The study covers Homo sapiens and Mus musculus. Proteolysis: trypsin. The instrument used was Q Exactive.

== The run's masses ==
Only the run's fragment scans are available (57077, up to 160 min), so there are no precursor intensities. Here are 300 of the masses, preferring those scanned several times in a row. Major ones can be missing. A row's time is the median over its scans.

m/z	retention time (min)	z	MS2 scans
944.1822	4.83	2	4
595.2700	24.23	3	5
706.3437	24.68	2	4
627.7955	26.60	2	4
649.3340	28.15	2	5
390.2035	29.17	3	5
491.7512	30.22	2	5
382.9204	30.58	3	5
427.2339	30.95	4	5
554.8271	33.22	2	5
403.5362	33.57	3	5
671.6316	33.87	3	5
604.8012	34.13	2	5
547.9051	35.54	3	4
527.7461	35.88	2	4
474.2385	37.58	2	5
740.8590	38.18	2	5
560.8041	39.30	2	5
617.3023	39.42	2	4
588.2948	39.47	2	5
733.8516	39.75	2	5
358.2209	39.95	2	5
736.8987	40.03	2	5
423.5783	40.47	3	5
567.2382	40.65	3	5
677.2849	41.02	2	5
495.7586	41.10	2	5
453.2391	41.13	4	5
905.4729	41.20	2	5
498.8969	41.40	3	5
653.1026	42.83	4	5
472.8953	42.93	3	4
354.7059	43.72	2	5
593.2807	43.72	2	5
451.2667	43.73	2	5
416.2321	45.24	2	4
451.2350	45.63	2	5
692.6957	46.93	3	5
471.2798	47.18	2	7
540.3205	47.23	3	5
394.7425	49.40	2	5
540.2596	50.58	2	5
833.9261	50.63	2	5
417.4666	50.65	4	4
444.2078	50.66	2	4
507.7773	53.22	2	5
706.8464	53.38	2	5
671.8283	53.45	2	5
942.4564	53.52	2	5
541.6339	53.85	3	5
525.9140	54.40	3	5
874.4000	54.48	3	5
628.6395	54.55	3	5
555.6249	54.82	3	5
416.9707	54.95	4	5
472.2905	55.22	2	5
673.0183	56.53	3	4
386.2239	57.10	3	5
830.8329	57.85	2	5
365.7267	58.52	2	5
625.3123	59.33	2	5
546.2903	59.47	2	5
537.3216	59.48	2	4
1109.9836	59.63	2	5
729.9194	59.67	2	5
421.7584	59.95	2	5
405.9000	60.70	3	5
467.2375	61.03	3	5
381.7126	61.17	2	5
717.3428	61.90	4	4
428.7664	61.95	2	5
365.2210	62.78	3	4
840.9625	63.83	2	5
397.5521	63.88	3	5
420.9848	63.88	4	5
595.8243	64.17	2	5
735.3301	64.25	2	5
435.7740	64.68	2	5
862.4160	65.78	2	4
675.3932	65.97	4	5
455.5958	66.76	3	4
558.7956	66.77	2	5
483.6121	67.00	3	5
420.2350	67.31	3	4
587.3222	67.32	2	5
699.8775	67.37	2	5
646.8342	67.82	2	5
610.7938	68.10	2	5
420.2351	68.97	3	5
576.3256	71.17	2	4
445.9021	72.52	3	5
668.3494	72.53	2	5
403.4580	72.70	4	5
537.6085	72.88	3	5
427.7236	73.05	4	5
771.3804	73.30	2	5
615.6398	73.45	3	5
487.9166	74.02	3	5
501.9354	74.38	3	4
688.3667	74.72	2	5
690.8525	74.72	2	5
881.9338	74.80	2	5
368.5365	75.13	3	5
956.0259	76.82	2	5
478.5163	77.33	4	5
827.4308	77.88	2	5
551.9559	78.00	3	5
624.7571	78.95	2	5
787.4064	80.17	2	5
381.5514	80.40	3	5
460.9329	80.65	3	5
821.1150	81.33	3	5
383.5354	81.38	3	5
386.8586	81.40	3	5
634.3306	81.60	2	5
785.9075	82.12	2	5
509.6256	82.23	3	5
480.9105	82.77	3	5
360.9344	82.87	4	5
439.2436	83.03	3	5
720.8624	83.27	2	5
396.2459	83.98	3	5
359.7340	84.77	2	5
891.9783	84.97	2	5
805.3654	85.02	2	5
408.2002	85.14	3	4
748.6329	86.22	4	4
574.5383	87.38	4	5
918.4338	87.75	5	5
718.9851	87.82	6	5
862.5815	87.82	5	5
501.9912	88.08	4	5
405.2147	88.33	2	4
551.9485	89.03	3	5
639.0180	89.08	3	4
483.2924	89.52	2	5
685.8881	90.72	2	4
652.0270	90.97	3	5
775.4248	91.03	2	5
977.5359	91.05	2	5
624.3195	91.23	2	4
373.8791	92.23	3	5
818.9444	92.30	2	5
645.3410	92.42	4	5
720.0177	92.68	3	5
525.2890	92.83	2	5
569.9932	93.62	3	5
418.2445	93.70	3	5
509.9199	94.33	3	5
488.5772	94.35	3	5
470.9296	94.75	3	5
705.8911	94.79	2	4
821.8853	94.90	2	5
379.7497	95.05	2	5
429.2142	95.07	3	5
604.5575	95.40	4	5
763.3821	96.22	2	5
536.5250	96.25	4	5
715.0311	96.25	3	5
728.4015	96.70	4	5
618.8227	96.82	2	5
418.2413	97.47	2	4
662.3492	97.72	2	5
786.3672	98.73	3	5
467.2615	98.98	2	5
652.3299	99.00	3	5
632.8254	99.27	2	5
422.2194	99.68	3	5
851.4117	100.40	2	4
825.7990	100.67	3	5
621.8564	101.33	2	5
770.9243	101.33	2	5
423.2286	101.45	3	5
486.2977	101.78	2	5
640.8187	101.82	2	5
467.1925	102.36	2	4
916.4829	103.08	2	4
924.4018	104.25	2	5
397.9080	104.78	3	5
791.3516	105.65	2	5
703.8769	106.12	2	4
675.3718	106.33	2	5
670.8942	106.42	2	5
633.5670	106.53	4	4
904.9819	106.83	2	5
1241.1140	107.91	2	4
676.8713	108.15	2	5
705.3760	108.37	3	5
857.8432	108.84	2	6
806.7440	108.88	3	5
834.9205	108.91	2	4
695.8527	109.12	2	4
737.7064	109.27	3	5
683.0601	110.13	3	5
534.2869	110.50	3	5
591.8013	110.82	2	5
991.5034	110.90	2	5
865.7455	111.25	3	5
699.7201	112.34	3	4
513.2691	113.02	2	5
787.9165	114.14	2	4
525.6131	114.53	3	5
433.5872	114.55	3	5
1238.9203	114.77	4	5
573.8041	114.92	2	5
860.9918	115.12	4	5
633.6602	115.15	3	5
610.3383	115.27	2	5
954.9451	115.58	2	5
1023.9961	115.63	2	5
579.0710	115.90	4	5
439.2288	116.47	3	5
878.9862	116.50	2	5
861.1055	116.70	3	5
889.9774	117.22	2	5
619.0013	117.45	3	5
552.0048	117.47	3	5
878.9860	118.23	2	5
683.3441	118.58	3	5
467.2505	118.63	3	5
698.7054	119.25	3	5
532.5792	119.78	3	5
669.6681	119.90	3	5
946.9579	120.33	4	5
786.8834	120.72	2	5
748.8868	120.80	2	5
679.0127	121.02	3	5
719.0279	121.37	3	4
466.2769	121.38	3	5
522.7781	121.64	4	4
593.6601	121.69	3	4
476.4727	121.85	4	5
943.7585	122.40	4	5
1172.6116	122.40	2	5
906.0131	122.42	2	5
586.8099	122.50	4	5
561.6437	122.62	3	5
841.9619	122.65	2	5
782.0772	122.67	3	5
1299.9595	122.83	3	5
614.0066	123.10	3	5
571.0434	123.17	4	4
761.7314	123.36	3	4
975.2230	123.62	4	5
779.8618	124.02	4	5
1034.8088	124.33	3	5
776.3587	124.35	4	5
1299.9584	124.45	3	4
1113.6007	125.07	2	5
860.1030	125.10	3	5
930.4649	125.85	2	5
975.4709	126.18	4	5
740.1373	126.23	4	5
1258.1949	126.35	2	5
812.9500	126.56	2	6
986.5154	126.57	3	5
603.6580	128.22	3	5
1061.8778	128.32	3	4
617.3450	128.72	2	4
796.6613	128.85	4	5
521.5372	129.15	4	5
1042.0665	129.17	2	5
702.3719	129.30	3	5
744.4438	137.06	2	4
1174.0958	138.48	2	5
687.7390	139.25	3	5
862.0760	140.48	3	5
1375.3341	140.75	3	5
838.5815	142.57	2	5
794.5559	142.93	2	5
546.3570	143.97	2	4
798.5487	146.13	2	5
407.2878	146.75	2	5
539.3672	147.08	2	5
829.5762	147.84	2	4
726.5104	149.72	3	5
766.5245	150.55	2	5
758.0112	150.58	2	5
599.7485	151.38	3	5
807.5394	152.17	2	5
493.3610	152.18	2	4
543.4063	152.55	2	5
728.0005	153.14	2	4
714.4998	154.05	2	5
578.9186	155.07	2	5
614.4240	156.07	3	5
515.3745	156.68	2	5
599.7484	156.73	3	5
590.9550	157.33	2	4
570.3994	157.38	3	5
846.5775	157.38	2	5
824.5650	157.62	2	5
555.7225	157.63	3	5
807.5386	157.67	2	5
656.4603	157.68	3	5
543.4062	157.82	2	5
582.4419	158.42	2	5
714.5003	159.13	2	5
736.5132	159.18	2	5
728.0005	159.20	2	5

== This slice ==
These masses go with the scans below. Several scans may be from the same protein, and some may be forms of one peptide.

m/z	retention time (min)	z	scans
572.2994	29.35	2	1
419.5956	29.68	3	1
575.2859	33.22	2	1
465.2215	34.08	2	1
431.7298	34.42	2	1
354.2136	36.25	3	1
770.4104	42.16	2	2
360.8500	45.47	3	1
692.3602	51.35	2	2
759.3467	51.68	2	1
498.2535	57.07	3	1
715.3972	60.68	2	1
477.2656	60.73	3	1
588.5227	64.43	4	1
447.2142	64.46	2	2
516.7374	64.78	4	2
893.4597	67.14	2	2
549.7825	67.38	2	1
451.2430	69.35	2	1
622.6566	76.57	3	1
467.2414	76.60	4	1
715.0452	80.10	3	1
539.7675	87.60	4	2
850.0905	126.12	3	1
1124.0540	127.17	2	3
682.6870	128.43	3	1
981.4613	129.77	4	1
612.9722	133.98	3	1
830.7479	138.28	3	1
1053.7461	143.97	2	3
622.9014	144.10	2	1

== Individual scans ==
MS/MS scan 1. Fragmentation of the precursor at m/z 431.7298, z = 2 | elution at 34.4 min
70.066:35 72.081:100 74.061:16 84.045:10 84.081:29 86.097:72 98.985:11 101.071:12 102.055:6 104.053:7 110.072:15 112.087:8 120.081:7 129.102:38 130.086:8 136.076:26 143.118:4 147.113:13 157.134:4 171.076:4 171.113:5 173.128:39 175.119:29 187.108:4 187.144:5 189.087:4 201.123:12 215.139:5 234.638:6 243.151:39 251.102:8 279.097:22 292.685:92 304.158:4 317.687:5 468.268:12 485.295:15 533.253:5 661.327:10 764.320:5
Top hit: YDVPGRR (0.80)
From: ERBB receptor feedback inhibitor 1 (ERRFI1, Q9UJM3), if the peptide is right
Matched peaks: 70.066 imm P; 72.081 imm V; 112.087 imm R-NH3; 136.076 imm Y; 175.119 y1; 234.638 y4-NH3++; 243.151 y4++; 251.102 a2; 279.097 b2; 292.685 y5++; 468.268 y4-NH3; 485.295 y4

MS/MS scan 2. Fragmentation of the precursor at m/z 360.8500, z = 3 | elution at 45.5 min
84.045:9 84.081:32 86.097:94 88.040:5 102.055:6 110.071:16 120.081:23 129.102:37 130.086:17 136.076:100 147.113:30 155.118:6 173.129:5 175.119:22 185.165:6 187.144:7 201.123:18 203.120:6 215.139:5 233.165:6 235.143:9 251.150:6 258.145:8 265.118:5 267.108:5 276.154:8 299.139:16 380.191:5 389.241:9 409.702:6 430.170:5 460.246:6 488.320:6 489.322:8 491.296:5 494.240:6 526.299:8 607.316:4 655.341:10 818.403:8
Top hit: VYYEHLEK (0.99)
From: Small subunit processome component 20 homolog (UTP20, O75691)
Matched peaks: 84.045 imm E-H2O; 84.081 imm K-NH3; 86.097 imm L/I; 102.055 imm E; 110.071 imm H; 129.102 y1-H2O; 130.086 y1-NH3; 136.076 imm Y; 147.113 y1; 235.143 a2; 251.150 int(HL); 258.145 y2-H2O; 267.108 int(EH); 276.154 y2; 380.191 int(EHL); 389.241 y3; 409.702 y6++; 430.170 int(YEH); 526.299 y4; 655.341 y5; 818.403 y6

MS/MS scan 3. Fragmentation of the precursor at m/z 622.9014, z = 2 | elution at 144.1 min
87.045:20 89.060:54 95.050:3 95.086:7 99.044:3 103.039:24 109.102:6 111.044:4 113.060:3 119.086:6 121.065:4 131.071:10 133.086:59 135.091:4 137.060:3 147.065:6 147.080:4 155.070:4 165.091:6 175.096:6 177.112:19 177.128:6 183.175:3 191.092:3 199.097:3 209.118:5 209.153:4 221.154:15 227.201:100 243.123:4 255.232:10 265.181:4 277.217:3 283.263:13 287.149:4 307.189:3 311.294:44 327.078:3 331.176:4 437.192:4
Top hit: no reliable match

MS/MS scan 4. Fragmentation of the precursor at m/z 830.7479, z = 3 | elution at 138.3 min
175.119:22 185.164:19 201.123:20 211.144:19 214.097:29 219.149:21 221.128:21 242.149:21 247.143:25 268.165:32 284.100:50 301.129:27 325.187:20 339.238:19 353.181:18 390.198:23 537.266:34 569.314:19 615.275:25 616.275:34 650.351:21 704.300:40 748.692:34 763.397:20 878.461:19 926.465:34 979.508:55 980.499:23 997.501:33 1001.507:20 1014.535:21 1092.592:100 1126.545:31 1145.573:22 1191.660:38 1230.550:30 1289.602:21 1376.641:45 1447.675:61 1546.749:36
Top hit: WNSTLQTLVASYEAYEDLMKK (0.99)
From: Tyrosine-protein phosphatase non-receptor type 23 (PTPN23, Q9H3S7)
Matched peaks: 284.100 b2-NH3; 301.129 b2; 763.397 y6; 926.465 y7; 997.501 y8; 1001.507 y17++; 1126.545 y9; 1289.602 y10; 1376.641 y11; 1447.675 y12; 1546.749 y13

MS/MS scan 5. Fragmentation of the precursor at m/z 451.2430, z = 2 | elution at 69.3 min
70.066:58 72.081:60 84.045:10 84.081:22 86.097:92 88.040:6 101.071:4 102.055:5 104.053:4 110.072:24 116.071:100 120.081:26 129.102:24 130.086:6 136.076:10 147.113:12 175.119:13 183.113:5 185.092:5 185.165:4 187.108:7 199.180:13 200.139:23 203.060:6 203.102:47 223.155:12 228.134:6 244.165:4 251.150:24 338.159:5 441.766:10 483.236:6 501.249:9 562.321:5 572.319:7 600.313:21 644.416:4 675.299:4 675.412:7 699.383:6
Top hit: HLSYVVSP (0.99)
From: ERBB receptor feedback inhibitor 1 (ERRFI1, Q9UJM3)
Matched peaks: 70.066 imm P; 72.081 imm V; 86.097 imm L/I; 110.072 imm H; 116.071 y1; 136.076 imm Y; 185.092 y2-H2O; 187.108 int(VS); 203.102 y2; 223.155 a2; 251.150 b2; 483.236 b4-H2O; 501.249 b4; 572.319 a5; 600.313 b5; 699.383 b6

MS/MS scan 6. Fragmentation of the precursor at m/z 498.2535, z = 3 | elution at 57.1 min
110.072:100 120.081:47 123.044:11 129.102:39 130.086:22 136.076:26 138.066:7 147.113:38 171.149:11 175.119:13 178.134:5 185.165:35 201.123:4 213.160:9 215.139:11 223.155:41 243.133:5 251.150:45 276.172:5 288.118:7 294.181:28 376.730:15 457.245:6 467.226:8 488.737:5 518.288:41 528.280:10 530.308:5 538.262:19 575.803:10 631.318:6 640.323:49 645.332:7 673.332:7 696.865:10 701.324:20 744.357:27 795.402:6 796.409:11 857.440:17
Top hit: HNFLQAHN[+0.9840]GQGLR (0.25) / SAAREDDSIRPFK via the M+1 peak (0.15)
From: Tyrosine-protein phosphatase non-receptor type 23 (PTPN23, Q9H3S7), if the peptide is right
Matched peaks for the leading candidate: 110.072 imm H; 120.081 imm F; 175.119 y1; 530.308 y5; 640.323 b5; 645.332 y6

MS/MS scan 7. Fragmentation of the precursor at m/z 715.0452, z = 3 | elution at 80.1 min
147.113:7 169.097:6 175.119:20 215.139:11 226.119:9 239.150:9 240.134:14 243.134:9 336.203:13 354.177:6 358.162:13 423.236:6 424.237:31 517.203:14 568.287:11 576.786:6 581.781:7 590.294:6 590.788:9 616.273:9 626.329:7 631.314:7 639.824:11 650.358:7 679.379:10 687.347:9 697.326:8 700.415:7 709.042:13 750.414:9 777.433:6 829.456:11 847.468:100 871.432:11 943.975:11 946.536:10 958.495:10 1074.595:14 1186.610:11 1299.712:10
Top hit: QKNDEKTPQGAVPAYLLDR (0.99)
From: Ribosome biogenesis protein NSA2 homolog (NSA2, O95478)
Matched peaks: 169.097 int(PA); 175.119 y1; 226.119 int(PQ); 239.150 b2-H2O; 240.134 b2-NH3; 354.177 b3-NH3; 424.237 y7++; 590.294 b11-H2O++; 590.788 b11-NH3++; 639.824 b12-H2O++; 650.358 y12++; 679.379 y5; 709.042 prec-H2O+++; 750.414 y6; 829.456 y15++; 847.468 y7; 946.536 y8; 1074.595 y10; 1299.712 y12

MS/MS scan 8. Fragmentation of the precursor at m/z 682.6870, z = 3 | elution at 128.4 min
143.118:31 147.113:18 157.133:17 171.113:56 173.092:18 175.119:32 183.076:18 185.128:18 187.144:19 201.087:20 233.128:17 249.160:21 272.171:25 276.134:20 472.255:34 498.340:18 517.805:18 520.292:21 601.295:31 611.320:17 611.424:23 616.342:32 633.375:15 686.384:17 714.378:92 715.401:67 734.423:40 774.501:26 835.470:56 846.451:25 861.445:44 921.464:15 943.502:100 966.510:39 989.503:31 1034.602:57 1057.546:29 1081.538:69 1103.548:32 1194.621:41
Top hit: RIDDTIFQNPMVQEAIR (0.99)
From: E3 ubiquitin-protein ligase XIAP (XIAP, P98170)
Matched peaks: 157.133 int(AI-CO); 173.092 int(EA-CO); 175.119 y1; 183.076 int(EA-H2O); 185.128 int(AI); 201.087 int(EA); 276.134 int(FQ); 472.255 y8++; 601.295 b5; 616.342 y5; 686.384 a6; 714.378 b6; 846.451 y7; 861.445 b7; 943.502 y8; 989.503 b8; 1057.546 y9; 1103.548 b9
Looks chimeric with: VALDMTTLTIMR/2 at m/z 682.86, with 171.113 b2; 520.292 y4; 633.375 y5; 734.423 y6; 835.470 y7; 966.510 y8; 1081.538 y9; 1194.621 y10

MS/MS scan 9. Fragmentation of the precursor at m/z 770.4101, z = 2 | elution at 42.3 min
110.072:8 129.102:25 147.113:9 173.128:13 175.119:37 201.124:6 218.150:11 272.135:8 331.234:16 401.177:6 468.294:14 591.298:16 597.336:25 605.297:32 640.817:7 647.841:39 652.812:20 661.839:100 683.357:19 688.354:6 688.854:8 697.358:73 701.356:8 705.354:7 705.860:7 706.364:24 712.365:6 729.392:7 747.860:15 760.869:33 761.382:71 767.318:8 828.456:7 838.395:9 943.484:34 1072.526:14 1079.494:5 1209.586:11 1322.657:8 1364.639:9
Top hit: RDESLKVDEHLAK (0.99)
From: Annexin A3 (ANXA3, P12429)
Matched peaks: 110.072 imm H; 129.102 y1-H2O; 147.113 y1; 201.124 y2-NH3; 218.150 y2; 272.135 b2; 331.234 y3; 401.177 b3; 468.294 y4; 597.336 y5; 605.297 b10++; 661.839 b11++; 683.357 y12-H2O++; 688.354 b12-H2O++; 688.854 b12-H2O++ M+1; 697.358 b12++; 712.365 y6; 729.392 b6; 828.456 b7; 943.484 b8; 1072.526 b9; 1209.586 b10

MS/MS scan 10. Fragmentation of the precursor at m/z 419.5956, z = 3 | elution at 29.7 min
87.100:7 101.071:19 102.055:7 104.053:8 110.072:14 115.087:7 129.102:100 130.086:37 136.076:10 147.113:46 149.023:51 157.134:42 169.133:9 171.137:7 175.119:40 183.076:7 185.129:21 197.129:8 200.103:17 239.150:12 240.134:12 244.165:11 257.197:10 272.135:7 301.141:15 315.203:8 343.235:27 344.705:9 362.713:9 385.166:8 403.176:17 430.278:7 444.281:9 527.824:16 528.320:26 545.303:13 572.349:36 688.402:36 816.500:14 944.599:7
Top hit: LAQKKPFTPVK (0.99)
From: Phenylalanine--tRNA ligase alpha subunit (FARSA, Q9Y285)
Matched peaks: 101.071 imm Q; 129.102 y1-H2O; 130.086 y1-NH3; 147.113 y1; 157.134 a2; 169.133 int(PV-CO); 185.129 b2; 197.129 int(PV); 200.103 int(AQ); 257.197 int(KK); 343.235 y3; 344.705 y6++; 444.281 y4; 527.824 y9-H2O++; 528.320 y9-NH3++; 572.349 y10++; 688.402 y6; 816.500 y7; 944.599 y8

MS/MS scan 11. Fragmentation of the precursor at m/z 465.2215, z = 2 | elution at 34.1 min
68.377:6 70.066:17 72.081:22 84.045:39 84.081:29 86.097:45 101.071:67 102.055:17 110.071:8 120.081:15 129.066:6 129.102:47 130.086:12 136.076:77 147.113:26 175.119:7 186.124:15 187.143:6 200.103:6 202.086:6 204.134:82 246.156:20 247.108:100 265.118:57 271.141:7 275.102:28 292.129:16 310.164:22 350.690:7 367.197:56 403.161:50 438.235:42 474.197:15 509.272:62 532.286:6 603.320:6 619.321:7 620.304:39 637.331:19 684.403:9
Top hit: EYQAAYGK (0.99)
From: Annexin A3 (ANXA3, P12429)
Matched peaks: 84.045 imm E-H2O; 84.081 imm K-NH3; 101.071 imm Q; 102.055 a1; 129.102 y1-H2O; 130.086 y1-NH3; 136.076 imm Y; 147.113 y1; 186.124 y2-H2O; 200.103 int(QA); 204.134 y2; 265.118 a2; 271.141 int(QAA); 275.102 b2-H2O; 292.129 int(YQ); 367.197 y3; 403.161 b3-H2O; 438.235 y4; 474.197 b4-H2O; 509.272 y5; 620.304 y6-NH3; 637.331 y6

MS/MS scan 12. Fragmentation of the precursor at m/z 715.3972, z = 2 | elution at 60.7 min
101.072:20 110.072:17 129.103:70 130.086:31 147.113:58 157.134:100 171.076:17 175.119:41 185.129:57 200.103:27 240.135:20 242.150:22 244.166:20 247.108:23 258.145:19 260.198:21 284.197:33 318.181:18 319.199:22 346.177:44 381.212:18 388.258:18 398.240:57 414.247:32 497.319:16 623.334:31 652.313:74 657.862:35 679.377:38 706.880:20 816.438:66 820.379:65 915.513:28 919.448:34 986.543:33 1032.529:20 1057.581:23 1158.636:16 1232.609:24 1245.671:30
Top hit: ALSTAAVHYQQIK (0.99)
From: 5-aminolevulinate synthase, non-specific, mitochondrial (ALAS1, P13196)
Matched peaks: 101.072 imm Q; 110.072 imm H; 129.103 y1-H2O; 130.086 y1-NH3; 147.113 y1; 157.134 a2; 185.129 b2; 242.150 int(QI); 244.166 a3; 260.198 y2; 388.258 y3; 623.334 y11++; 679.377 y5; 706.880 prec-NH3++; 816.438 y6; 915.513 y7; 986.543 y8; 1057.581 y9; 1158.636 y10; 1245.671 y11

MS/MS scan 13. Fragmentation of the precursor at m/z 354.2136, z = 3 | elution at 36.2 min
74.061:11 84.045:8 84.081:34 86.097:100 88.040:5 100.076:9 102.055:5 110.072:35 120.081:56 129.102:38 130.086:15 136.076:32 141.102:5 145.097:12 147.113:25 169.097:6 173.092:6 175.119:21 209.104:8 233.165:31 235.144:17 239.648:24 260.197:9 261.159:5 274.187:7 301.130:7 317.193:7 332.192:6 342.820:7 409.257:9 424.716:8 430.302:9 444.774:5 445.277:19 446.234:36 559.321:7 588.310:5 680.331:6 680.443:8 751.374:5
Top hit: ATAHHLGLLK (0.99)
From: Developmentally-regulated GTP-binding protein 1 (DRG1, Q9Y295)
Matched peaks: 74.061 y1++; 84.081 imm K-NH3; 86.097 imm L/I; 110.072 imm H; 129.102 y1-H2O; 130.086 y1-NH3; 145.097 a2; 147.113 y1; 173.092 b2; 260.197 y2; 409.257 y7++; 430.302 y4; 444.774 y8++; 680.443 y6

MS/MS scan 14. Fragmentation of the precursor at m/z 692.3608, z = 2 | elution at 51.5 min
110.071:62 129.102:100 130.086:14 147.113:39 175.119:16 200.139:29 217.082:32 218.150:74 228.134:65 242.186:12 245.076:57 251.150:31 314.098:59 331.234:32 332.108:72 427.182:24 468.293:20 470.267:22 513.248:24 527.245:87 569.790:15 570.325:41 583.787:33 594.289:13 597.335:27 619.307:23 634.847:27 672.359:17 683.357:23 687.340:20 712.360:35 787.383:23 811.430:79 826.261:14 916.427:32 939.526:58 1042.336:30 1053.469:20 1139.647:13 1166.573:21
Against scan 9, the neutral mass is about 156.10 Da lighter. Shared peaks include that scan's y1, y2, y3, y4, y5 and y6. Shifted by that mass, divided by the ion's charge: that scan's b3 to 245.076 (b2 here), b7 to 672.359 (b6 here), b8 to 787.383 (b7 here), b9 to 916.427 (b8 here), b10++ to 527.245 (b9++ here).
Top hit: DESLKVDEHLAK (0.99)
From: Annexin A3 (ANXA3, P12429)
Matched peaks: 110.071 imm H; 129.102 y1-H2O; 130.086 y1-NH3; 147.113 y1; 200.139 y2-H2O; 217.082 a2; 218.150 y2; 242.186 int(LK); 245.076 b2; 251.150 int(HL); 314.098 b3-H2O; 331.234 y3; 332.108 b3; 427.182 b4-H2O; 468.293 y4; 470.267 y8++; 527.245 b9++; 570.325 y10++; 583.787 b10++; 597.335 y5; 619.307 b11++; 634.847 y11++; 672.359 b6; 683.357 prec-H2O++; 712.360 y6; 787.383 b7; 811.430 y7; 916.427 b8; 939.526 y8; 1139.647 y10; 1166.573 b10

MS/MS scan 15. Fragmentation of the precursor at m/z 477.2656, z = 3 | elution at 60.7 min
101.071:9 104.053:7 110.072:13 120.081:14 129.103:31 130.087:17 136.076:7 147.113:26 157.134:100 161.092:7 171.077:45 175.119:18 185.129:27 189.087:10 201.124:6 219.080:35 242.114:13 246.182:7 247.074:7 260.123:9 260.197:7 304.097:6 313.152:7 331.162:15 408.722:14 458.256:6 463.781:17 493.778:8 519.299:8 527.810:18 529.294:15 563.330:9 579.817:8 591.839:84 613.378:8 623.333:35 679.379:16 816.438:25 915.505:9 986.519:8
The same neutral mass as scan 12, in a different charge state and at about the same time. The peaks in common include scan 12's b2, y1, y2, y5, y6, y7 and y11++.
Top hit: ALSTAAVHYQQIK (0.99)
From: 5-aminolevulinate synthase, non-specific, mitochondrial (ALAS1, P13196)
Matched peaks: 101.071 imm Q; 110.072 imm H; 129.103 y1-H2O; 130.087 y1-NH3; 136.076 imm Y; 147.113 y1; 157.134 a2; 161.092 int(ST-CO); 171.077 int(ST-H2O); 185.129 b2; 189.087 int(ST); 201.124 int(LS); 242.114 int(STA-H2O); 260.123 int(STA); 260.197 y2; 331.162 int(STAA); 408.722 y6++; 458.256 y7++; 493.778 y8++; 529.294 y9++; 579.817 y10++; 623.333 y11++; 679.379 y5; 816.438 y6; 915.505 y7

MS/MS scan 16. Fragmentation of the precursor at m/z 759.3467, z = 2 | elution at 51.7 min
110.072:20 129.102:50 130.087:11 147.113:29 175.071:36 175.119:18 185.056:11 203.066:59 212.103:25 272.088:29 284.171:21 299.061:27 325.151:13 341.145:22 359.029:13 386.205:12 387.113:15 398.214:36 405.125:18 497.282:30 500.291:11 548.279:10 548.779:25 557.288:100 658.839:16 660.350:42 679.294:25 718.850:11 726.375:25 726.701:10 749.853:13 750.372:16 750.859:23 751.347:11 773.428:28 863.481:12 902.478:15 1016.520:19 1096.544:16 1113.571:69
Top hit: DSSDPNELYVNHK (0.99)
From: DNA-directed RNA polymerases I and III subunit RPAC1 (POLR1C, O15160)
Matched peaks: 110.072 imm H; 129.102 y1-H2O; 130.087 y1-NH3; 147.113 y1; 175.071 a2; 185.056 b2-H2O; 203.066 b2; 212.103 int(PN); 272.088 b3-H2O; 284.171 y2; 341.145 int(PNE); 387.113 b4-H2O; 398.214 y3; 405.125 b4; 497.282 y4; 548.279 y9-H2O++; 548.779 y9-NH3++; 557.288 y9++; 660.350 y5; 773.428 y6; 902.478 y7; 1016.520 y8; 1096.544 y9-NH3; 1113.571 y9

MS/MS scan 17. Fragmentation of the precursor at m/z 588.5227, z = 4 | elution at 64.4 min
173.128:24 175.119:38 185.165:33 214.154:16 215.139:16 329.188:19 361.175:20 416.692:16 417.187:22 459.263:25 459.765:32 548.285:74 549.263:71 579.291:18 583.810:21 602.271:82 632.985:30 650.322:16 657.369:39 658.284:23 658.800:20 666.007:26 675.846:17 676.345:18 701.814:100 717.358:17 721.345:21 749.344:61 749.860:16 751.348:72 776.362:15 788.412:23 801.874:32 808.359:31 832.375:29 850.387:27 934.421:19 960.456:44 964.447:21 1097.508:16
Top hit: MREANFTVSSMHGDMPQKER (0.99)
From: Eukaryotic initiation factor 4A-III (EIF4A3, P38919)
Matched peaks: 175.119 y1; 329.188 y5++; 416.692 b7-H2O++; 417.187 b3; 549.263 y9++; 602.271 b5; 657.369 y5; 701.814 y12++; 721.345 a6; 749.344 b6; 751.348 y13++; 788.412 y6; 801.874 y14++; 832.375 b7-H2O; 850.387 b7; 960.456 y8; 1097.508 y9

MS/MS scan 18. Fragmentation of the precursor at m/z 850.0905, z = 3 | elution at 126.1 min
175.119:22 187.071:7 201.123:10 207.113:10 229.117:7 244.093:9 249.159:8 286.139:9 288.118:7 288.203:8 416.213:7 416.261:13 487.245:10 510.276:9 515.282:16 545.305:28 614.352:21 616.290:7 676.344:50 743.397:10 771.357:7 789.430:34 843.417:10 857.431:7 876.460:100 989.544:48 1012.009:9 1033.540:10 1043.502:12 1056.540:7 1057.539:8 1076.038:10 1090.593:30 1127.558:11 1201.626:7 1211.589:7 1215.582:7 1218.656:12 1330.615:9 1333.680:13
Top hit: TAKDVVENGETADQTLSLMEQLR (0.99)
From: Glutamine--tRNA ligase (QARS1, P47897)
Matched peaks: 175.119 y1; 187.071 int(GE); 201.123 int(LS); 229.117 int(VE); 244.093 int(EN); 288.118 int(GET); 288.203 y2; 416.213 b4; 416.261 y3; 515.282 b5; 545.305 y4; 614.352 b6; 676.344 y5; 743.397 b7; 771.357 b15-H2O++; 789.430 y6; 857.431 b8; 876.460 y7; 989.544 y8; 1043.502 b10; 1090.593 y9; 1201.626 y10-NH3; 1215.582 b12; 1218.656 y10; 1330.615 b13; 1333.680 y11

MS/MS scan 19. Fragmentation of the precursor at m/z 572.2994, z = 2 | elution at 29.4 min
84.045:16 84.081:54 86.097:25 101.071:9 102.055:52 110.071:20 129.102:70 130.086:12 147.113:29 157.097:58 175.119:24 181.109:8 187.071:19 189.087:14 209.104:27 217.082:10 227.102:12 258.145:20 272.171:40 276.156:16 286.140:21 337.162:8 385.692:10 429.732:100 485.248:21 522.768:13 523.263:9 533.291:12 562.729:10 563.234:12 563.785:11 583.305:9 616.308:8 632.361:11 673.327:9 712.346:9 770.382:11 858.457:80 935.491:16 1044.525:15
Top hit: VGEPEVKEEK (0.99)
From: Box C/D snoRNA protein 1 (ZNHIT6, Q9NWK9)
Matched peaks: 84.045 imm E-H2O; 84.081 imm K-NH3; 102.055 imm E; 129.102 a2; 130.086 y1-NH3; 147.113 y1; 157.097 b2; 187.071 int(GE); 227.102 int(EP); 258.145 a3; 276.156 y2; 286.140 b3; 429.732 y7++; 485.248 y8-H2O++; 522.768 y9++; 533.291 y4; 563.785 prec-NH3++; 583.305 int(PEVKE); 632.361 y5; 858.457 y7; 1044.525 y9

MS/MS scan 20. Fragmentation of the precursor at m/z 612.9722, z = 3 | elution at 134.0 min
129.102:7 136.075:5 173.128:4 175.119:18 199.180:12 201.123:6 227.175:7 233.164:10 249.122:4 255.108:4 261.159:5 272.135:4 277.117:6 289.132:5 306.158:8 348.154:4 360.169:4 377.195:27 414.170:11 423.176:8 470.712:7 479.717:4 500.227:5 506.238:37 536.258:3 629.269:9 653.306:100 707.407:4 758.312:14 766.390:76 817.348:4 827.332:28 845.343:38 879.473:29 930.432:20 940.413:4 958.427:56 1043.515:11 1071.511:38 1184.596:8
Top hit: DRPMEESLLLFEAMR (0.99)
From: Glutamine--tRNA ligase (QARS1, P47897)
Matched peaks: 173.128 int(SL-CO); 175.119 y1; 199.180 int(LL-CO); 201.123 int(SL); 227.175 int(LL); 233.164 int(LF-CO); 249.122 int(FE-CO); 255.108 b2-NH3; 261.159 int(LF); 272.135 b2; 277.117 int(FE); 289.132 y2-NH3; 306.158 y2; 348.154 int(FEA); 360.169 y3-NH3; 377.195 y3; 414.170 b7-H2O++; 423.176 b7++; 470.712 b8-H2O++; 479.717 b8++; 500.227 b4; 506.238 y4; 536.258 b9++; 629.269 b5; 653.306 y5; 758.312 b6; 766.390 y6; 817.348 a7; 827.332 b7-H2O; 845.343 b7; 879.473 y7; 930.432 a8; 940.413 b8-H2O; 958.427 b8; 1043.515 a9; 1071.511 b9; 1184.596 b10

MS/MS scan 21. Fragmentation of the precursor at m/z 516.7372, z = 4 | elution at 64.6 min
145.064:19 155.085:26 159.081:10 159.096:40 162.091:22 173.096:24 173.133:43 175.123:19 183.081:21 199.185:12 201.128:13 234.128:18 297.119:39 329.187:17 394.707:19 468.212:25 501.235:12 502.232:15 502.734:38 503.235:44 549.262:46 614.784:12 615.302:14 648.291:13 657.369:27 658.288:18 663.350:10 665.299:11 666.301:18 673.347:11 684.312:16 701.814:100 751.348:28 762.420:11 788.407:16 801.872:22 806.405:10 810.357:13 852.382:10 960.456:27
Relative to scan 17, this peptide measures about 287.14 Da lighter. Recurring here: that scan's y5, y5++, y6, y8, y9++, y12++, y13++ and y14++.
Top hit: EANFTVSSMHGDMPQKER (0.99)
From: Eukaryotic initiation factor 4A-III (EIF4A3, P38919)
Matched peaks: 297.119 b3-H2O; 329.187 y5++; 394.707 y6++; 468.212 y12+++; 501.235 y13+++; 549.262 y9++; 614.784 y10++; 657.369 y5; 701.814 y12++; 751.348 y13++; 788.407 y6; 801.872 y14++; 960.456 y8

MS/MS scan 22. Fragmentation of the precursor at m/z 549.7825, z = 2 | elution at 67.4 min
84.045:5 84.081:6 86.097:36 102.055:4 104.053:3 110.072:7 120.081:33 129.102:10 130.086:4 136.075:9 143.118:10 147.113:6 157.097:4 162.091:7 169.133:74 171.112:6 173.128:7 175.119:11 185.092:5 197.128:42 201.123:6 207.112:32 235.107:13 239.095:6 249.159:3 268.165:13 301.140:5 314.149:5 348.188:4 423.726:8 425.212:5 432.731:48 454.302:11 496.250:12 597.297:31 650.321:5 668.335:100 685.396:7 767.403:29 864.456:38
Top hit: FSPVATASYR (0.99)
From: DNA-directed RNA polymerases I and III subunit RPAC1 (POLR1C, O15160)
Matched peaks: 120.081 imm F; 136.075 imm Y; 143.118 int(VA-CO); 157.097 int(SP-CO); 169.133 int(PV-CO); 171.112 int(VA); 175.119 y1; 185.092 int(SP); 197.128 int(PV); 207.112 a2; 235.107 b2; 268.165 int(PVA); 314.149 b3-H2O; 423.726 y8-H2O++; 425.212 y3; 432.731 y8++; 496.250 y4; 597.297 y5; 650.321 y6-H2O; 668.335 y6; 767.403 y7; 864.456 y8

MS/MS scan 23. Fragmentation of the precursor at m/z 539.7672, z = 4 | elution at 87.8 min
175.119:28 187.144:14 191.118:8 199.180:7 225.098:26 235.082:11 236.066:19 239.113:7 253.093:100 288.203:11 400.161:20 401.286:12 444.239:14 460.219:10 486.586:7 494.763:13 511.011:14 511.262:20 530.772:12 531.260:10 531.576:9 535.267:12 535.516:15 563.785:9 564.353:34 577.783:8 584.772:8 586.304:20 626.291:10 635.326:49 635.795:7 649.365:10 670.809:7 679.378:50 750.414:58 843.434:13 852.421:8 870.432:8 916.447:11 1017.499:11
Top hit: DHFALDRPSETHADYLLR (0.99)
From: E3 ubiquitin-protein ligase XIAP (XIAP, P98170)
Matched peaks: 175.119 y1; 225.098 a2; 235.082 b2-H2O; 239.113 int(TH); 253.093 b2; 288.203 y2; 400.161 b3; 401.286 y3; 444.239 y7++; 486.586 y12+++; 494.763 y8++; 511.011 y17++++; 511.262 y17++++ M+1; 531.576 b14+++; 535.267 prec-H2O++++; 535.516 prec-NH3++++; 564.353 y4; 584.772 b10++; 586.304 y15+++; 626.291 b11-H2O++; 635.326 y16+++; 679.378 y5; 750.414 y6; 843.434 y14++

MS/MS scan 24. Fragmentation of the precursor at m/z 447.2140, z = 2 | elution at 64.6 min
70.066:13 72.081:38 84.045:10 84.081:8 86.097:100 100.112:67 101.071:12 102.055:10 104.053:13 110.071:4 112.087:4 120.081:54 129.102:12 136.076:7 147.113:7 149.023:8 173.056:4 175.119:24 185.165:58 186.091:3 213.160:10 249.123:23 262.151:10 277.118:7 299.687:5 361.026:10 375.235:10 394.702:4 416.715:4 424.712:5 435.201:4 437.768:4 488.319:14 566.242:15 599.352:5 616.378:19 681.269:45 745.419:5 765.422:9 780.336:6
Top hit: LVDMMER (0.99)
From: ATP-dependent RNA helicase DDX3X (DDX3X, O00571) (or a close relative)
Matched peaks: 72.081 imm V; 84.045 imm E-H2O; 86.097 imm L/I; 102.055 imm E; 104.053 imm M; 112.087 imm R-NH3; 175.119 y1; 185.165 a2; 213.160 b2; 435.201 y3; 566.242 y4; 681.269 y5; 780.336 y6

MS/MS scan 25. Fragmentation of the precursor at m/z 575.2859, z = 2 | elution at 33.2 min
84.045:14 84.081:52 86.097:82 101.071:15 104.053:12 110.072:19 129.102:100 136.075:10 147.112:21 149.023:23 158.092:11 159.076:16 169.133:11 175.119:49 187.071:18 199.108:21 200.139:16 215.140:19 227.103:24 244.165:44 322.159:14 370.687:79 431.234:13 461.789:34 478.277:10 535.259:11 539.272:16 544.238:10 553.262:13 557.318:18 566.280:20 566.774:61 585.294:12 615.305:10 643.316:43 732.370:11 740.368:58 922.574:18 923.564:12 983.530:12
Top hit: RLSEEMTQR (0.55) / RRGTGGSESSR (0.05)
From: Vacuolar protein-sorting-associated protein 36 (VPS36, Q86VN1), if the peptide is right
Matched peaks for the leading candidate: 84.045 imm E-H2O; 86.097 imm L/I; 101.071 imm Q; 104.053 imm M; 158.092 y1-NH3; 175.119 y1; 535.259 y4; 566.280 prec-H2O++; 566.774 prec-NH3++; 615.305 b5

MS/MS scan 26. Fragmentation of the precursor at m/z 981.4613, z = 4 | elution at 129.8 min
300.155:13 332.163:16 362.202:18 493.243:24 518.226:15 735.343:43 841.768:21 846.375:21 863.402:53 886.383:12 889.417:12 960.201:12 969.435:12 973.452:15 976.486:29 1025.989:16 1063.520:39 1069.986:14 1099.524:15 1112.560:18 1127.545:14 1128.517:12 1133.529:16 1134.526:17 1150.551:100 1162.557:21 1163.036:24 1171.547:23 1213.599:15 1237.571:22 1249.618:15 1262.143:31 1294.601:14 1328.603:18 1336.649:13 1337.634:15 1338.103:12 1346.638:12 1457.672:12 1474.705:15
Top hit: SMIGEPTNFVHTAHVGSGDLFSGMNSVSSIQNQMQSK (0.90)
From: CDC42 small effector protein 2 (CDC42SE2, Q9NRR3)
Matched peaks: 300.155 int(IGE); 332.163 b3; 362.202 y3; 493.243 y4; 518.226 b5; 735.343 y6; 846.375 y7-NH3; 863.402 y7; 969.435 b19++; 976.486 y8; 1025.989 b20++; 1063.520 y9; 1099.524 b21++; 1133.529 y10-NH3; 1134.526 b22-NH3++; 1150.551 y10; 1163.036 b23-NH3++; 1171.547 b23++; 1249.618 y11; 1328.603 b26-H2O++; 1336.649 y12

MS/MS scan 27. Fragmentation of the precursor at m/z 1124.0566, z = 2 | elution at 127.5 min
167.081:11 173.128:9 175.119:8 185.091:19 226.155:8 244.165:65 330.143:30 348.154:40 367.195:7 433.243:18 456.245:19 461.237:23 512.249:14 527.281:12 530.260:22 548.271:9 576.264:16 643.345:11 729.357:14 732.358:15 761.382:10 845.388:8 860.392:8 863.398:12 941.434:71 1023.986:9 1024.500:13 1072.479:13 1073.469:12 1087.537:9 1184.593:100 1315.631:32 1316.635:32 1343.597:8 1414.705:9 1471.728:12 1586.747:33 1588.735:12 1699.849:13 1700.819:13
Top hit: SLPSYLN[+0.9840]GVMPPTQSFAPDPK (0.99)
From: ERBB receptor feedback inhibitor 1 (ERRFI1, Q9UJM3)
Matched peaks: 167.081 int(PS-H2O); 173.128 a2; 185.091 int(PS); 226.155 y2-H2O; 244.165 y2; 330.143 int(PSY-H2O); 348.154 int(PSY); 367.195 b4-H2O; 456.245 y4; 461.237 int(LPSY); 527.281 y5; 530.260 b5-H2O; 548.271 b5; 576.264 int(PSYLN[+0.9840]); 643.345 b6-H2O; 761.382 y7; 1023.986 y19++; 1087.537 y10; 1184.593 y11; 1315.631 y12; 1316.635 y12 M+1; 1414.705 y13; 1471.728 y14; 1586.747 y15; 1699.849 y16

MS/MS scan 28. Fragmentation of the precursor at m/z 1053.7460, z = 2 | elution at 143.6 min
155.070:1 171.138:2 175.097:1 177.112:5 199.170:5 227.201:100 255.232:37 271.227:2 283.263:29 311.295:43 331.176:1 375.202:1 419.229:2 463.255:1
Top hit: none found

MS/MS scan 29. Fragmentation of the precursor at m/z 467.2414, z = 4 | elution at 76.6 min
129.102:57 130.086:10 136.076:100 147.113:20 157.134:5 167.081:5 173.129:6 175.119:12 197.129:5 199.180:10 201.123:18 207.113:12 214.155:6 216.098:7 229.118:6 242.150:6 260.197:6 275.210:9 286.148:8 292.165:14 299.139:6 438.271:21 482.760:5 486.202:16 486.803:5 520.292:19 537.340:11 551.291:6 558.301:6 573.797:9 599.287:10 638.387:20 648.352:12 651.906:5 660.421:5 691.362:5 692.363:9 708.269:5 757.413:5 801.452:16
Top hit: QMKDISQAYYTVYKK (0.99)
From: Annexin A3 (ANXA3, P12429)
Matched peaks: 129.102 y1-H2O; 130.086 y1-NH3; 136.076 imm Y; 147.113 y1; 173.129 int(IS-CO); 201.123 int(IS); 216.098 int(SQ); 229.118 int(DI); 275.210 y2; 292.165 int(YK); 438.271 y3; 482.760 y7++; 486.202 b4-NH3; 537.340 y4; 573.797 y9-NH3++; 599.287 b5-NH3; 638.387 y5; 801.452 y6

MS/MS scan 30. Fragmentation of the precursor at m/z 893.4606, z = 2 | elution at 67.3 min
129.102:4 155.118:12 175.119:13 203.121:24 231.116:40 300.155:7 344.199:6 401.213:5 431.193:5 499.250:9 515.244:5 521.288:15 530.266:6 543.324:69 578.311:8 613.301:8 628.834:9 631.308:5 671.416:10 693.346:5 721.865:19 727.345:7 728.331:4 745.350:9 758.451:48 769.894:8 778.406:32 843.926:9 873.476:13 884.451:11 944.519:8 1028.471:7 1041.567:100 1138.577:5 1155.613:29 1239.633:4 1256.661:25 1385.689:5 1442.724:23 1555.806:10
Top hit: VMLGETNPADSKPGTIR (0.99)
From: Nucleoside diphosphate kinase B (NME2, P22392) (or a close relative)
Matched peaks: 175.119 y1; 203.121 a2; 231.116 b2; 300.155 int(LGE); 344.199 b3; 431.193 int(MLGE); 499.250 int(PADSK); 521.288 y10++; 530.266 b5; 543.324 y5; 578.311 y11++; 613.301 b6-H2O; 628.834 y12++; 631.308 b6; 671.416 y6; 721.865 y14++; 727.345 b7-H2O; 728.331 b7-NH3; 745.350 b7; 758.451 y7; 769.894 y15-NH3++; 778.406 y15++; 843.926 y16++; 873.476 y8; 884.451 prec-H2O++; 944.519 y9; 1028.471 b10; 1041.567 y10; 1138.577 y11-NH3; 1155.613 y11; 1239.633 y12-NH3; 1256.661 y12; 1385.689 y13; 1442.724 y14; 1555.806 y15

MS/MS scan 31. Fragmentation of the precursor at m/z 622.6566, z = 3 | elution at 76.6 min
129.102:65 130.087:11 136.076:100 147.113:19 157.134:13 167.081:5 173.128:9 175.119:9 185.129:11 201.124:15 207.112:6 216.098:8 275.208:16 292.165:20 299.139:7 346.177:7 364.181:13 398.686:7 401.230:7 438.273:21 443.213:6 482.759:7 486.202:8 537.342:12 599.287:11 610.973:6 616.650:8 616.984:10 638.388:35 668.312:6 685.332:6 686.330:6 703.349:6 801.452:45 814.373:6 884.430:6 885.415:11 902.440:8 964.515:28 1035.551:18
Same neutral mass as scan 29, at another charge and at about the same time. The peaks in common include that scan's y1, y2, y3, y4, y5, y6 and y7++.
Top hit: QMKDISQAYYTVYKK (0.99)
From: Annexin A3 (ANXA3, P12429)
Matched peaks: 129.102 y1-H2O; 130.087 y1-NH3; 136.076 imm Y; 147.113 y1; 173.128 int(IS-CO); 201.124 int(IS); 216.098 int(SQ); 275.208 y2; 292.165 int(YK); 401.230 y6++; 438.273 y3; 443.213 b8-NH3++; 482.759 y7++; 486.202 b4-NH3; 537.342 y4; 599.287 b5-NH3; 616.650 prec-H2O+++; 616.984 prec-NH3+++; 638.388 y5; 685.332 b6-H2O; 703.349 b6; 801.452 y6; 814.373 b7-NH3; 884.430 b8-H2O; 885.415 b8-NH3; 902.440 b8; 964.515 y7; 1035.551 y8

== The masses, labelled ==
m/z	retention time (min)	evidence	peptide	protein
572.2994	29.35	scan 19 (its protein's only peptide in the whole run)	VGEPEVKEEK	ZNHIT6 (rests on one peptide)
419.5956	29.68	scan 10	LAQKKPFTPVK	FARSA
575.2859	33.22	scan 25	RLSEEMTQR (uncertain)	VPS36, if the peptide is right
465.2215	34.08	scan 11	EYQAAYGK	ANXA3
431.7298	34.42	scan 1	YDVPGRR (uncertain)	ERRFI1, if the peptide is right
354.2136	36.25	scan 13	ATAHHLGLLK	DRG1
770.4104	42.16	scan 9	RDESLKVDEHLAK	ANXA3
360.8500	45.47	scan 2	VYYEHLEK	UTP20
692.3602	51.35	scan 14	DESLKVDEHLAK	ANXA3
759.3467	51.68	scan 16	DSSDPNELYVNHK	POLR1C
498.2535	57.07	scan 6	HNFLQAHN[+0.9840]GQGLR (only a guess)	PTPN23, if the peptide is right
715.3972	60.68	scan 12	ALSTAAVHYQQIK	ALAS1
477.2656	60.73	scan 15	ALSTAAVHYQQIK	ALAS1
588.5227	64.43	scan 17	MREANFTVSSMHGDMPQKER	EIF4A3
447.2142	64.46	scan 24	LVDMMER	DDX3X (or a close relative)
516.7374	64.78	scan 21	EANFTVSSMHGDMPQKER	EIF4A3
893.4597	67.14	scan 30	VMLGETNPADSKPGTIR	NME2 (or a close relative)
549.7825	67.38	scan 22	FSPVATASYR	POLR1C
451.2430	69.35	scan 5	HLSYVVSP	ERRFI1
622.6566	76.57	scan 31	QMKDISQAYYTVYKK	ANXA3
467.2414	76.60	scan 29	QMKDISQAYYTVYKK	ANXA3
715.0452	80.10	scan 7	QKNDEKTPQGAVPAYLLDR	NSA2
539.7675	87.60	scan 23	DHFALDRPSETHADYLLR	XIAP
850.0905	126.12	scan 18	TAKDVVENGETADQTLSLMEQLR	QARS1
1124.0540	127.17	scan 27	SLPSYLN[+0.9840]GVMPPTQSFAPDPK	ERRFI1
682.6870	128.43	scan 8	RIDDTIFQNPMVQEAIR	XIAP
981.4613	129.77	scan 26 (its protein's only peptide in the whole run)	SMIGEPTNFVHTAHVGSGDLFSGMNSVSSIQNQMQSK	CDC42SE2 (rests on one peptide)
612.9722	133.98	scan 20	DRPMEESLLLFEAMR	QARS1
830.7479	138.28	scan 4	WNSTLQTLVASYEAYEDLMKK	PTPN23
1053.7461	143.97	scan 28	unknown	-
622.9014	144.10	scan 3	unknown	-

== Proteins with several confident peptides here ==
- Scans 5 and 27: 2 peptides of ERBB receptor feedback inhibitor 1 (ERRFI1, Q9UJM3). These scans cover residues 337-357 and 455-462 of its 462 residues. Scan 1 may belong here too.
- Scans 8 and 23: 2 peptides of E3 ubiquitin-protein ligase XIAP (XIAP, P98170). These scans cover residues 125-142 and 365-381 of its 497 residues.
- Scans 9, 11, 14, 29 and 31: 4 peptides of Annexin A3 (ANXA3, P12429). These scans cover residues 59-66, 124-138 and 164-176 of its 323 residues.
- Scans 16 and 22: 2 peptides of DNA-directed RNA polymerases I and III subunit RPAC1 (POLR1C, O15160). These scans cover residues 155-167 and 225-234 of its 346 residues.
- Scans 17 and 21: 2 peptides of Eukaryotic initiation factor 4A-III (EIF4A3, P38919). These scans cover residues 297-316 of its 411 residues.
- Scans 18 and 20: 2 peptides of Glutamine--tRNA ligase (QARS1, P47897). These scans cover residues 203-225 and 377-391 of its 775 residues.